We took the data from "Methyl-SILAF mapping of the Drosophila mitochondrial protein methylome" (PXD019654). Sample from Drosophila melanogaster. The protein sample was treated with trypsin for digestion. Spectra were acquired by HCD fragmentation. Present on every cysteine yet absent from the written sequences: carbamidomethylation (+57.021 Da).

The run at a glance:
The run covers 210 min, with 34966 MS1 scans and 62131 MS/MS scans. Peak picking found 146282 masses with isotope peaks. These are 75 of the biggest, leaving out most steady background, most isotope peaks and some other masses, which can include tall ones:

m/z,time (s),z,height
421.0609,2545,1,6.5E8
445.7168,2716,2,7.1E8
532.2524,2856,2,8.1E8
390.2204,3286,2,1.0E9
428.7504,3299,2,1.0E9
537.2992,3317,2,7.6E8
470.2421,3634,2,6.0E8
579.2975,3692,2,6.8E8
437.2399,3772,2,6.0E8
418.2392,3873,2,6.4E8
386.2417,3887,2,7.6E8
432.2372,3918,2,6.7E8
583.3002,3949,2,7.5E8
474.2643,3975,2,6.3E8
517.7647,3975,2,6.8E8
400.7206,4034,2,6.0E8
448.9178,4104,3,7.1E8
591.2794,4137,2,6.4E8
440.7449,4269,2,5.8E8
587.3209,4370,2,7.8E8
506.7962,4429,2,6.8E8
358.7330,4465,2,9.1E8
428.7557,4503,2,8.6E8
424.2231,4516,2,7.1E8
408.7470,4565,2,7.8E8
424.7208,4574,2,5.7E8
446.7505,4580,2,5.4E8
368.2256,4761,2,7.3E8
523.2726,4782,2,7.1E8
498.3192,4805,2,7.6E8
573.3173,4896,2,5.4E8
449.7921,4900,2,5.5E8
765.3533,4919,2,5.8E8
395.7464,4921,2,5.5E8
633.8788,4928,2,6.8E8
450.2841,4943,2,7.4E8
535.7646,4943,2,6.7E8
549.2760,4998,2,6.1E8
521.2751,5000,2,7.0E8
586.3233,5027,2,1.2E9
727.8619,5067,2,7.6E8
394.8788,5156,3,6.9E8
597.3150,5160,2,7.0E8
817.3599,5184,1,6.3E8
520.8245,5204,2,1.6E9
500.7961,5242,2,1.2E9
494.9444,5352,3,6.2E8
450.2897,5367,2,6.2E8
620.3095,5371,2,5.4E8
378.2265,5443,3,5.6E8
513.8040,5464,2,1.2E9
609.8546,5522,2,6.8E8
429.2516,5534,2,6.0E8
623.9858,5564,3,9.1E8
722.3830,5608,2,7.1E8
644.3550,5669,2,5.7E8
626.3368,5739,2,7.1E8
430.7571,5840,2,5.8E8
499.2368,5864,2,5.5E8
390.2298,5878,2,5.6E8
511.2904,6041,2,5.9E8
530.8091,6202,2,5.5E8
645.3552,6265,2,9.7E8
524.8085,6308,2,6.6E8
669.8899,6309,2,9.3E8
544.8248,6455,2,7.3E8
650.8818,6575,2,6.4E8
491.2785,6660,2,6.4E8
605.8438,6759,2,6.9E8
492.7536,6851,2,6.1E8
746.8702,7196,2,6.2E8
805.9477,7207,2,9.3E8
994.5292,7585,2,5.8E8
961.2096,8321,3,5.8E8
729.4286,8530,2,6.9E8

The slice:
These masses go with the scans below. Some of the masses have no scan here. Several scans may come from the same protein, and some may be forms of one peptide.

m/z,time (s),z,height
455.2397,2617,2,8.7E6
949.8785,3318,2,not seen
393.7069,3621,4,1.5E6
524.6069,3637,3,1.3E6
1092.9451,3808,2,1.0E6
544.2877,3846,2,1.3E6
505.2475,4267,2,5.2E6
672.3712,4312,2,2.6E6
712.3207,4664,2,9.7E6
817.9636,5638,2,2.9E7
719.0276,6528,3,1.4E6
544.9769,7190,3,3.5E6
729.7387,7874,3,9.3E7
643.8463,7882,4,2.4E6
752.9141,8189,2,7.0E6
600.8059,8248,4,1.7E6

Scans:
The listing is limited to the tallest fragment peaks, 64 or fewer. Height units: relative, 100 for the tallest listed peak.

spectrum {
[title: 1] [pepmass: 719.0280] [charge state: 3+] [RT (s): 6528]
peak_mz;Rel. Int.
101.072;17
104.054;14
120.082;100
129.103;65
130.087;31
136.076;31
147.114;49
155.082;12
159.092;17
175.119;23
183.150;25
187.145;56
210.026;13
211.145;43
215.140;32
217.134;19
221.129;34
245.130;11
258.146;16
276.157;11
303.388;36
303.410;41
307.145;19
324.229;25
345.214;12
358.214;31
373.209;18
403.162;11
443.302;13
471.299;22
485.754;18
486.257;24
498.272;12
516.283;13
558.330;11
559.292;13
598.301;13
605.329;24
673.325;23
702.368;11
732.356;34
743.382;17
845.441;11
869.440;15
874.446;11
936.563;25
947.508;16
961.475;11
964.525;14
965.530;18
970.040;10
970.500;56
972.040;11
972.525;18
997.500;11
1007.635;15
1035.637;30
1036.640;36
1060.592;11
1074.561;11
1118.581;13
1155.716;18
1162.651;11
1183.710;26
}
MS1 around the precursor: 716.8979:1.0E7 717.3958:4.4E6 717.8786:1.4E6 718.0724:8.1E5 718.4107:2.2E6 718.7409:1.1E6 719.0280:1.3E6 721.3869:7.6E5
Peaks accounted for:
- y1 +K, 147.114
- y2 +C, 307.145
- y8, 947.508
- y9 +L, 1060.592
- y12(2+) +EDV, 702.368
- b2 +FP, 245.130
- y1-H2O, 129.103
- y1-NH3, 130.087
- a2, 217.134
- Imm-Q, 101.072
- Imm-F, 120.082
- Imm-Y, 136.076
ID: FPAGQSYEDVLKDGQVLCK picked at isotope +1
Confidence in the match: 85%

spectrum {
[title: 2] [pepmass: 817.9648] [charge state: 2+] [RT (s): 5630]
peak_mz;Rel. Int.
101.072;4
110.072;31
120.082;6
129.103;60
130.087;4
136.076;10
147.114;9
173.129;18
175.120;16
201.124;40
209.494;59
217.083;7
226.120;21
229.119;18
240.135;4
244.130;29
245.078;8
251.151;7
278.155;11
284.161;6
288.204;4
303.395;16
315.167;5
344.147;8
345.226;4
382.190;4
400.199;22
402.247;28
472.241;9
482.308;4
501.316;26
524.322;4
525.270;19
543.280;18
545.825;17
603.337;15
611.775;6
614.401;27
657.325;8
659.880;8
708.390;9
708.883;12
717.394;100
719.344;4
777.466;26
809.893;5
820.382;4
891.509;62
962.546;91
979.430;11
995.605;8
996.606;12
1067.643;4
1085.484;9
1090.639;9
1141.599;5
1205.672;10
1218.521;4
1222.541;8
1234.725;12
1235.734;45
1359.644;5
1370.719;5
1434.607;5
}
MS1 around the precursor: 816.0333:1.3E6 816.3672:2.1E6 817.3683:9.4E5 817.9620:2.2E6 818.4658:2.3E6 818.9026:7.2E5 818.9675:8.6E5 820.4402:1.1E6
Peaks accounted for:
- y1 +R, 175.120
- y3 +LG, 345.226
- y7, 777.466
- y8 +N, 891.509
- y11 +NVT, 1205.672
- y11(2+), 603.337
- b2 +KD, 244.130
- b2-H2O, 226.120
- b5-NH3, 525.270
- Imm-F, 120.082
ID: KDIANVTNTIFALGR picked at isotope +2
Confidence in the match: 90%

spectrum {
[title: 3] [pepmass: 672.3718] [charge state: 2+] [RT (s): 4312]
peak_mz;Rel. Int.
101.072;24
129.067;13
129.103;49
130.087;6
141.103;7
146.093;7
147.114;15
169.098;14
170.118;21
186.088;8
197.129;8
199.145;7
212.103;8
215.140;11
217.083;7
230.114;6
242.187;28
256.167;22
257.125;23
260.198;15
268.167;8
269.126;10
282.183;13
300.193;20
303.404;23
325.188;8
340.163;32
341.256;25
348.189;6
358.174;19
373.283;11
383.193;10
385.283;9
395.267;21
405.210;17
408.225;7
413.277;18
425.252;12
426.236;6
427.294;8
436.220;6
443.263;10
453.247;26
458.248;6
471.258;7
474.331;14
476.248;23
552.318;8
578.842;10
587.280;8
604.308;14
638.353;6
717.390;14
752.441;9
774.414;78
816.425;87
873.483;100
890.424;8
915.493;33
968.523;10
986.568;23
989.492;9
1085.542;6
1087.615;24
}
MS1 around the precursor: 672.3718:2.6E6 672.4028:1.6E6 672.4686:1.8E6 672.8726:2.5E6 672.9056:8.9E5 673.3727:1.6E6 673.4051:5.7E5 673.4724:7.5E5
Peaks accounted for:
- y1 +K, 147.114
- y3 +SN, 348.189
- y4 +G, 405.210
- y5 +A, 476.248
- y6 +Q, 604.308
- y7 +L, 717.390
- y8 +G, 774.414
- y9 +V, 873.483
- y10 +I, 986.568
- y11 +T, 1087.615
- b2 +AG, 129.067
- b3 +Q, 257.125
- b4 +T, 358.174
- b5 +I, 471.258
- y1-H2O, 129.103
- y1-NH3, 130.087
- y6-NH3, 587.280
- b4-H2O, 340.163
- b5-H2O, 453.247
- b6-H2O, 552.318
- a2, 101.072
- a5, 443.263
- int. GQ, 186.088
- int. TI-H2O, 197.129
- int. QT-H2O, 212.103
- int. TI, 215.140
- int. QT, 230.114
ID: AGQTIVGLQAGSNK
Confidence in the match: 99%

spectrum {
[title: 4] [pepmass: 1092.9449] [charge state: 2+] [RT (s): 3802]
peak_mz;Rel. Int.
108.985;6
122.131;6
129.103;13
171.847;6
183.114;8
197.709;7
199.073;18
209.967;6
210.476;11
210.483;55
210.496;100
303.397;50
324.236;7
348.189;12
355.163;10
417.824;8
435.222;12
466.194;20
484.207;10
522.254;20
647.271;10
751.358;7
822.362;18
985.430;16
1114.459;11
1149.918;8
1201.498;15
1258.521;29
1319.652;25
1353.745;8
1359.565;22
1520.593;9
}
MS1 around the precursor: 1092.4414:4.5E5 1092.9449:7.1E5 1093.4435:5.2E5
Peaks accounted for:
- y4, 348.189
- y5 +S, 435.222
- y6 +S, 522.254
- y9 +DNA, 822.362
- y10 +Y, 985.430
- y11 +E, 1114.459
- y12 +S, 1201.498
- y13 +G, 1258.521
- y14 +T, 1359.565
- y1-H2O, 129.103
- b4-H2O, 355.163
- b5-H2O, 484.207
- b6-H2O, 647.271
ID: EVGSEYCTGSEYDNASSSGGK picked at isotope +1
Confidence in the match: 90%

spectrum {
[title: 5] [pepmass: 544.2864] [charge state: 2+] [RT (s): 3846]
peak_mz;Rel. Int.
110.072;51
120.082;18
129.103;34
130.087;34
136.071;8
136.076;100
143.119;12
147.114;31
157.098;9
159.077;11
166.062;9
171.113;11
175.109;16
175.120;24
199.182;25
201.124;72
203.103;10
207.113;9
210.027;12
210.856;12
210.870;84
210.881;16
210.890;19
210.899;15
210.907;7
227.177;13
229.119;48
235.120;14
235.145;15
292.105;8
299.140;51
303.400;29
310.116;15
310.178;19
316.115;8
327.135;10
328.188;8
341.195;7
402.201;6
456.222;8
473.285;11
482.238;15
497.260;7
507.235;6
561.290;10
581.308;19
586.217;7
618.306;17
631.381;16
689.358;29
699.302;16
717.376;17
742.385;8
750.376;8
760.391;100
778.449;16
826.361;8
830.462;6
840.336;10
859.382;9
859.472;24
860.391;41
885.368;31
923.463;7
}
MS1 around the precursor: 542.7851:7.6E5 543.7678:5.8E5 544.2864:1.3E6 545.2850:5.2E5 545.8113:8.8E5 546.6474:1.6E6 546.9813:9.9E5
Peaks accounted for:
- y1 +K, 147.114
- y5, 561.290
- y7 +AQ, 760.391
- b2 +DL, 229.119
- b3 +V, 328.188
- y1-H2O, 129.103
- y1-NH3, 130.087
- b3-H2O, 310.178
- a2, 201.124
- int. DEA, 316.115
ID: DLVAQDEAVK
Confidence in the match: 75%

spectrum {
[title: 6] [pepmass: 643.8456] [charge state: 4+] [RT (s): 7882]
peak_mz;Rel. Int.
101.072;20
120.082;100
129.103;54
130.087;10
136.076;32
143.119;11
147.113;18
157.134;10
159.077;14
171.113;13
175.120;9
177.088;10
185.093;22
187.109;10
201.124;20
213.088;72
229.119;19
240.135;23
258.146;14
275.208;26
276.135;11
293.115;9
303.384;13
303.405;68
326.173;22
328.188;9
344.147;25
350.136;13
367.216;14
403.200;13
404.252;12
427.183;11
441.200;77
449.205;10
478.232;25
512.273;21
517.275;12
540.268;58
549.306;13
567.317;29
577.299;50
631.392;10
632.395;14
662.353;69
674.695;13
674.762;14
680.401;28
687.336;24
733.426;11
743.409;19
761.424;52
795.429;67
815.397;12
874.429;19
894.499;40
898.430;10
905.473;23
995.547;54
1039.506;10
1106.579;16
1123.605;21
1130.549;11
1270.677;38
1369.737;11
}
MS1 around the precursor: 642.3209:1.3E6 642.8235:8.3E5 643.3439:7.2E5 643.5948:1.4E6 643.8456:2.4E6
Peaks accounted for:
- y1 +K, 147.113
- y2 +K, 275.208
- y3 +E, 404.252
- y4 +Y, 567.317
- y5 +L, 680.401
- y6 +D, 795.429
- y7 +V, 894.499
- y8 +T, 995.547
- y9 +Q, 1123.605
- y10 +F, 1270.677
- y11 +V, 1369.737
- y15(2+), 905.473
- b6, 662.353
- b7 +V, 761.424
- y1-H2O, 129.103
- y1-NH3, 130.087
- y4-H2O, 549.306
- y9-NH3, 1106.579
- b7-H2O, 743.409
- a2, 157.134
- a7, 733.426
- int. PD-CO, 185.093
- int. TV, 201.124
- int. PD, 213.088
- int. DI, 229.119
- int. KE-H2O, 240.135
- int. KE, 258.146
- int. FQ, 276.135
- int. EY, 293.115
- int. PDI, 326.173
- int. IDV, 328.188
- int. DID, 344.147
- int. EYG, 350.136
- int. PDID, 441.200
- int. EYGV, 449.205
- int. KEYG, 478.232
- int. PDIDV, 540.268
- int. PDIDVF, 687.336
- Imm-Q, 101.072
- Imm-F, 120.082
- Imm-Y, 136.076
ID: ALKEYGVPDIDVFQTVDLYEKK picked at isotope +2
Confidence in the match: 99%

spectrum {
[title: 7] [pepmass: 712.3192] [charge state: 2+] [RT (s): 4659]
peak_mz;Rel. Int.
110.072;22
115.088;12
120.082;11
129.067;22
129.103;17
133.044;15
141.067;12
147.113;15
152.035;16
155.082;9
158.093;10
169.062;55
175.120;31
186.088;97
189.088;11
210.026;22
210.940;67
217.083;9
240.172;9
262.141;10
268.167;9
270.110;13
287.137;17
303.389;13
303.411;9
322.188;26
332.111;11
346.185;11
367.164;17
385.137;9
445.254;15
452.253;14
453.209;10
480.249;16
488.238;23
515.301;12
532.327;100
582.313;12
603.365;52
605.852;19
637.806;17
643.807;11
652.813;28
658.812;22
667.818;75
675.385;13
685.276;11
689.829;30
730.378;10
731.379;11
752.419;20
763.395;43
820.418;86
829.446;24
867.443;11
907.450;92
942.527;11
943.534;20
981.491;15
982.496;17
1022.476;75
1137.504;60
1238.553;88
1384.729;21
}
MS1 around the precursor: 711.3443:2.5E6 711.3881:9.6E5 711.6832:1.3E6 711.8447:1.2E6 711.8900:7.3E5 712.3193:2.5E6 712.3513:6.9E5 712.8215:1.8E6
Peaks accounted for:
- y1 +R, 175.120
- y2 +F, 322.188
- y4 +PI, 532.327
- y5 +A, 603.365
- y6 +C, 763.395
- y7 +G, 820.418
- y8 +S, 907.450
- y9 +D, 1022.476
- y10 +D, 1137.504
- y11 +T, 1238.553
- b2 +GQ, 186.088
- b3 +T, 287.137
- y4-NH3, 515.301
- b2-NH3, 169.062
- b3-NH3, 270.110
- b4-NH3, 385.137
- a2, 158.093
- int. TD-CO, 189.088
- int. TD, 217.083
- int. TDD, 332.111
- Imm-F, 120.082
- Imm-C(cam), 133.044
ID: GQTDDSGCAPIFR
Confidence in the match: 99%

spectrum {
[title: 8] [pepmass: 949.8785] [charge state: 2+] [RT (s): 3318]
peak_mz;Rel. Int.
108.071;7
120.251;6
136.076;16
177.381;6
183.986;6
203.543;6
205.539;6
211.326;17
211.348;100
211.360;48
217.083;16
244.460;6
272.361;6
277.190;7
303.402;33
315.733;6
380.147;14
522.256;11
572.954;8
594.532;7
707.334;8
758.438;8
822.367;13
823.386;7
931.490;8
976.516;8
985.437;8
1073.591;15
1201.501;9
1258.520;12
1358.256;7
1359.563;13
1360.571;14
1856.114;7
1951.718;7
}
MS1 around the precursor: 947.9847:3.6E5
Peaks accounted for:
- y6, 522.256
- y8 +NA, 707.334
- y9 +D, 822.367
- y10 +Y, 985.437
- y12 +SE, 1201.501
- y13 +G, 1258.520
- y14 +T, 1359.563
- b2 +SE, 217.083
- b3 +Y, 380.147
- Imm-Y, 136.076
- y14 isotope, 1360.571
ID: SEYCTGSEYDNASSSGGK
Confidence in the match: 99%

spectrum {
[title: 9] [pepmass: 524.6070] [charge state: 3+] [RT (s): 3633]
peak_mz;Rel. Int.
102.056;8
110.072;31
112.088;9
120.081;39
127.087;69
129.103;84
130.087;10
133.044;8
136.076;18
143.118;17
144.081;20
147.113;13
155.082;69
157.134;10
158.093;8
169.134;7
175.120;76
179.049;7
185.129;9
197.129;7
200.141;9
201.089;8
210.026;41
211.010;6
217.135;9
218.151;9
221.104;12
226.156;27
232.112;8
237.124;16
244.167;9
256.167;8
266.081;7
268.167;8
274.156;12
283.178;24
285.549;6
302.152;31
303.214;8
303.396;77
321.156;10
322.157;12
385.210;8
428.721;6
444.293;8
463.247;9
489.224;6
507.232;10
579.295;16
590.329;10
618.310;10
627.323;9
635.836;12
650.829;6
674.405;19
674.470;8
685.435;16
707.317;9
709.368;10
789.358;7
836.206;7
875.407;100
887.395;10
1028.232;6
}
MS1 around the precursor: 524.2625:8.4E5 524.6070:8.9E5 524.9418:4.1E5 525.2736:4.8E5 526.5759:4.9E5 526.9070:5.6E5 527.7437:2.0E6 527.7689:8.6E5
Peaks accounted for:
- y1 +R, 175.120
- y2 +K, 303.214
- y3 +C, 463.247
- y5 +DE, 707.317
- y7 +PA, 875.407
- y10(2+) +GPK, 579.295
- y11(2+) +L, 635.836
- y12(2+) +F, 709.368
- b2 +GP, 155.082
- b3 +F, 302.152
- y1-NH3, 158.093
- y11-NH3(2+), 627.323
- a2, 127.087
- a3, 274.156
- int. PK, 226.156
- int. LGP, 268.167
- int. GPK, 283.178
- Imm-E, 102.056
- Imm-R-NH3, 112.088
- Imm-F, 120.081
- Imm-C(cam), 133.044
ID: GPFLGPKPADECKR
Confidence in the match: 99%

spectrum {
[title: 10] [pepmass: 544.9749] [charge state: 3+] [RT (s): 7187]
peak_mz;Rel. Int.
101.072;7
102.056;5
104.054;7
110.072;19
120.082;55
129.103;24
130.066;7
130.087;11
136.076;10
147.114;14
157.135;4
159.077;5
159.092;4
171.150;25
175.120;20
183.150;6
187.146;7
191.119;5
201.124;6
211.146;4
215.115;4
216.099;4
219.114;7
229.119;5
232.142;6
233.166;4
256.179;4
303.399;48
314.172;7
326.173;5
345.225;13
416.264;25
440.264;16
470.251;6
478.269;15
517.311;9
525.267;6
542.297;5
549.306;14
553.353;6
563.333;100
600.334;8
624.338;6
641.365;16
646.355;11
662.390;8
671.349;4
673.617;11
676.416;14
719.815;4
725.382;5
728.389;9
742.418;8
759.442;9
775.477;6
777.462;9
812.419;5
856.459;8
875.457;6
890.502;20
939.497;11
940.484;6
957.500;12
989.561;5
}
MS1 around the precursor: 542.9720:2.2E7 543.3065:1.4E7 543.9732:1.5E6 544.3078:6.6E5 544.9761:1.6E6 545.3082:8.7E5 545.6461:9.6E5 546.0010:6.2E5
Peaks accounted for:
- y1 +R, 175.120
- y2 +G, 232.142
- y3 +L, 345.225
- y4 +A, 416.264
- y5 +F, 563.333
- y6 +I, 676.416
- y7 +T, 777.462
- b5, 542.297
- b6 +V, 641.365
- b7 +T, 742.418
- b8 +N, 856.459
- b9 +T, 957.500
- y2-NH3, 215.115
- b5-NH3, 525.267
- b6-NH3, 624.338
- b7-NH3, 725.382
- b9-H2O, 939.497
- b9-NH3, 940.484
- b9-H2O(2+), 470.251
- b11-H2O(2+), 600.334
- int. FA-CO, 191.119
- int. VT, 201.124
- int. TN, 216.099
- int. FA, 219.114
- int. DI, 229.119
- Imm-F, 120.082
ID: KDIANVTNTIFALGR
Confidence in the match: 99%

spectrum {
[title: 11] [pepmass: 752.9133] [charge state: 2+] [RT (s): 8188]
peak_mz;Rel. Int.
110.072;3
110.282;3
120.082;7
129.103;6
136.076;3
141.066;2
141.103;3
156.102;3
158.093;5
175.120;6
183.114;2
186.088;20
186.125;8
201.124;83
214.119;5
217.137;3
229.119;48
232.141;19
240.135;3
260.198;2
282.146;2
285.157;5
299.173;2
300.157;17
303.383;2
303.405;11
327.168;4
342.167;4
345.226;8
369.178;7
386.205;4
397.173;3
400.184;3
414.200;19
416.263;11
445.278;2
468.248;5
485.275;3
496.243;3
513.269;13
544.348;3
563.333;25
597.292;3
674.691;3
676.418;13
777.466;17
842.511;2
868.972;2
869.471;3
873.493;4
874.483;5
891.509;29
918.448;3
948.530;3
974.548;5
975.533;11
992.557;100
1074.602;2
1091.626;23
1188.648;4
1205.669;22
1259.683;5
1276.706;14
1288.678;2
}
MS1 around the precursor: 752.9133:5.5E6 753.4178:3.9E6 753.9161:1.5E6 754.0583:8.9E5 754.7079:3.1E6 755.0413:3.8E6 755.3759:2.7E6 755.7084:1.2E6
Compared with scan 10, the neutral mass is about 128.09 Da lighter. Shared peaks include that scan's y1, y2, y3, y4, y5, y6 and y7. Moved by the same mass: that scan's b5 to 414.200 (b4 here), b6 to 513.269 (b5 here).
Peaks accounted for:
- y1 +R, 175.120
- y2 +G, 232.141
- y3 +L, 345.226
- y4 +A, 416.263
- y5 +F, 563.333
- y6 +I, 676.418
- y7 +T, 777.466
- y8 +N, 891.509
- y9 +T, 992.557
- y10 +V, 1091.626
- y11 +N, 1205.669
- y12 +A, 1276.706
- b2 +DI, 229.119
- b3 +A, 300.157
- b4 +N, 414.200
- b5 +V, 513.269
- y1-NH3, 158.093
- y8-H2O, 873.493
- y8-NH3, 874.483
- y9-H2O, 974.548
- y9-NH3, 975.533
- y10-NH3, 1074.602
- y11-NH3, 1188.648
- y12-NH3, 1259.683
- b3-H2O, 282.146
- b4-NH3, 397.173
- b5-NH3, 496.243
- b6-NH3, 597.292
- a2, 201.124
- a4, 386.205
- a5, 485.275
- int. AN, 186.088
- int. NV-CO, 186.125
- int. NV, 214.119
- int. ANV, 285.157
- int. IAN, 299.173
- Imm-F, 120.082
ID: DIANVTNTIFALGR
Confidence in the match: 99%

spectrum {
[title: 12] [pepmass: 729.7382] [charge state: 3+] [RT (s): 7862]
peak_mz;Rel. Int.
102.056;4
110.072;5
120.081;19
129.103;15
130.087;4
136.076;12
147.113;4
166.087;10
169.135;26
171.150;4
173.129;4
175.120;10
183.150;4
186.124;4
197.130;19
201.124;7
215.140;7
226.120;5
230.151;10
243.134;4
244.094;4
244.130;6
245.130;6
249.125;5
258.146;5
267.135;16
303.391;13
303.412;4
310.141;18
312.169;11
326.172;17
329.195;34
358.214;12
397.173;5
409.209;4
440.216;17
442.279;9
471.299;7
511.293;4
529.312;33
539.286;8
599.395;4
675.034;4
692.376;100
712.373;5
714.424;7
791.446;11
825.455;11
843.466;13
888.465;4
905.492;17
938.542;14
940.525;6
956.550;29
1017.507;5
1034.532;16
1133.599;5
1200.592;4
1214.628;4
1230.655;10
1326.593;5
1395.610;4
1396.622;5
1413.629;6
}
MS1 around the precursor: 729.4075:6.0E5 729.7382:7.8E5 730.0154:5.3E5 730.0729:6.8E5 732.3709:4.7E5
Peaks accounted for: no ion series assigned
ID: unknown
Part of the spectrum fits: ELDKPFLLPVENVYSIPGR [z=3] - y1 175.120, b2 243.134, y3 329.195, y4 442.279, y5 529.312, y6 692.376, y7 791.446, b7 843.466, b8 956.550, y9 1034.532, y10 1133.599, y11 1230.655

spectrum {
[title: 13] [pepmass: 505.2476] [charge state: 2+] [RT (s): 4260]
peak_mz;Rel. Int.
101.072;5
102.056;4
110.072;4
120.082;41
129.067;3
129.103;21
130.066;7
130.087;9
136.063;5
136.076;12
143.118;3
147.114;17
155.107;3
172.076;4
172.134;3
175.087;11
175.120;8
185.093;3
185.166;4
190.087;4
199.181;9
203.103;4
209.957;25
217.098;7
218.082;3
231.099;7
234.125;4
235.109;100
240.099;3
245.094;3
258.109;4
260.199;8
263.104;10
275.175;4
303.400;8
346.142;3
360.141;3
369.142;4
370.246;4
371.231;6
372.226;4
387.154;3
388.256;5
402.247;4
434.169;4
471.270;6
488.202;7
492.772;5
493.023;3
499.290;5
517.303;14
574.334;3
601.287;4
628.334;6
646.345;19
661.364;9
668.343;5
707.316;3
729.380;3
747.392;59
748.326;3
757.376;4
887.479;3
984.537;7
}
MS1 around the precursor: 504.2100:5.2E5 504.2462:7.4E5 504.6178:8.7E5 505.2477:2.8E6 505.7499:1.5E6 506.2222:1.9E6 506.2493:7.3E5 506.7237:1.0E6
Peaks accounted for:
- y1 +K, 147.114
- y2 +L, 260.199
- y3 +Q, 388.256
- y4 +E, 517.303
- y5 +E, 646.345
- y6 +T, 747.392
- b2 +DF, 263.104
- y1-H2O, 129.103
- y1-NH3, 130.087
- y3-H2O, 370.246
- y3-NH3, 371.231
- y4-H2O, 499.290
- y5-H2O, 628.334
- y6-H2O, 729.380
- b2-H2O, 245.094
- b3-H2O, 346.142
- a2, 235.109
- int. TE-CO, 203.103
- int. TE, 231.099
- int. EQ-H2O, 240.099
- int. EQ, 258.109
- int. TEE, 360.141
- int. EEQ-H2O, 369.142
- int. EEQ, 387.154
- int. TEEQ, 488.202
- Imm-Q, 101.072
- Imm-E, 102.056
- Imm-F, 120.082
ID: DFTEEQLK
Confidence in the match: 99%

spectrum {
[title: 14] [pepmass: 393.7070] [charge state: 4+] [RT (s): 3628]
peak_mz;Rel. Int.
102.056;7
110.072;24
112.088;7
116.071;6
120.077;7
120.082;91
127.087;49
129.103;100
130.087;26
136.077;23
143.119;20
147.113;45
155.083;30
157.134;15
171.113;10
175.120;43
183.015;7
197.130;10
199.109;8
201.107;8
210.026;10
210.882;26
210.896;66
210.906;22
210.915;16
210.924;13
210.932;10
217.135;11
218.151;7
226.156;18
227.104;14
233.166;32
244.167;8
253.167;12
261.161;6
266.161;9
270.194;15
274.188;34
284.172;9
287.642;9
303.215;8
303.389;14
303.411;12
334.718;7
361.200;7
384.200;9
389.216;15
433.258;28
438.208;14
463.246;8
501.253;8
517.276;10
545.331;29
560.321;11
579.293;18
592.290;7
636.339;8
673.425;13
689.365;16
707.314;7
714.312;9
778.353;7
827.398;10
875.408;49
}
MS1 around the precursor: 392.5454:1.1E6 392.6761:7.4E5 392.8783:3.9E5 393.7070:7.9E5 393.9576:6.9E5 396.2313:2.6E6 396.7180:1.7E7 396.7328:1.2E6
Same neutral mass as scan 9, at another charge and at about the same time. Recurring here: that scan's b2, y1, y2, y3, y5, y7 and y10(2+).
Peaks accounted for:
- y1 +R, 175.120
- y2 +K, 303.215
- y3 +C, 463.246
- y4 +E, 592.290
- y5 +D, 707.314
- y6 +A, 778.353
- y7 +P, 875.408
- y7(2+), 438.208
- y10(2+) +GPK, 579.293
- b2 +GP, 155.083
- y4-H2O(2+), 287.642
- b8-NH3(2+), 389.216
- a2, 127.087
- Imm-E, 102.056
- Imm-R-NH3, 112.088
- Imm-F, 120.082
ID: GPFLGPKPADECKR
Confidence in the match: 99%

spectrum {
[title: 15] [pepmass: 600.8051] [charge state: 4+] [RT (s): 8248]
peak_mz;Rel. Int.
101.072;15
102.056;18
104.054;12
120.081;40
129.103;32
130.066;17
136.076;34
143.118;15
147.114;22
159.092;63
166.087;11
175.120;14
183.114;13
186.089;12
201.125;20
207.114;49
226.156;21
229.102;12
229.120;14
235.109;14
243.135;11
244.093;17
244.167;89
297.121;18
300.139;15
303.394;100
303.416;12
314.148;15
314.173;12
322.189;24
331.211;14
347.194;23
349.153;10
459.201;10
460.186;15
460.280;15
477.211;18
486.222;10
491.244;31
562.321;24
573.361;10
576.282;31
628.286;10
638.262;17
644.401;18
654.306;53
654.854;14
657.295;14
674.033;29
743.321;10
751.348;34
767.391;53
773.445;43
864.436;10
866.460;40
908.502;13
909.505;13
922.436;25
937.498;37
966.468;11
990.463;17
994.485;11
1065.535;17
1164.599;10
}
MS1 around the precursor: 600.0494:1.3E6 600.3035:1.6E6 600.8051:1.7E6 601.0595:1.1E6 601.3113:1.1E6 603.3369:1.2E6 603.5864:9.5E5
Peaks accounted for:
- y1 +K, 147.114
- y3 +AE, 347.194
- y4 +I, 460.280
- y5 +I, 573.361
- y6 +A, 644.401
- y7 +E, 773.445
- y18(2+), 1065.535
- b5, 628.286
- b6 +D, 743.321
- y1-H2O, 129.103
- Imm-Q, 101.072
- Imm-E, 102.056
- Imm-M, 104.054
- Imm-W, 159.092
ID: RNPEMDKEAQEWIEAIIAEK
Confidence in the match: 90%

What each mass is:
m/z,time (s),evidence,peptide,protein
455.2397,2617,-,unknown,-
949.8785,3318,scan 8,SEYCTGSEYDNASSSGGK,Triap2
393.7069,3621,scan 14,GPFLGPKPADECKR,Mp20
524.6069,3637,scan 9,GPFLGPKPADECKR,Mp20
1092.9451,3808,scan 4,EVGSEYCTGSEYDNASSSGGK picked at isotope +1,Triap2
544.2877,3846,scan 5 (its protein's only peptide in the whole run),DLVAQDEAVK (uncertain),"GstO2, if the peptide is right (rests on one peptide)"
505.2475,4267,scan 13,DFTEEQLK,Mp20
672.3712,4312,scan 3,AGQTIVGLQAGSNK,Mp20
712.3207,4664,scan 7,GQTDDSGCAPIFR,Triap2
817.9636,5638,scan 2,KDIANVTNTIFALGR picked at isotope +2,Mp20
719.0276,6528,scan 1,FPAGQSYEDVLKDGQVLCK picked at isotope +1,Mp20
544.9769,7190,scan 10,KDIANVTNTIFALGR,Mp20
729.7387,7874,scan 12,unknown,-
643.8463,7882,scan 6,ALKEYGVPDIDVFQTVDLYEKK picked at isotope +2,Mp20
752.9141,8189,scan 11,DIANVTNTIFALGR,Mp20
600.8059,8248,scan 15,RNPEMDKEAQEWIEAIIAEK,Mp20

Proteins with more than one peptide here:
- Scans 1, 2, 3, 6, 9, 10, 11, 13, 14 and 15: 8 peptides of Muscle-specific protein 20 (Mp20, P14318). These scans cover residues 15-53, 85-120 and 130-165 of its 184 residues.
- Scans 4, 7 and 8: 3 peptides of AT19138p (Triap2, Q6NLJ9). These scans cover residues 30-42 and 61-81 of its 88 residues.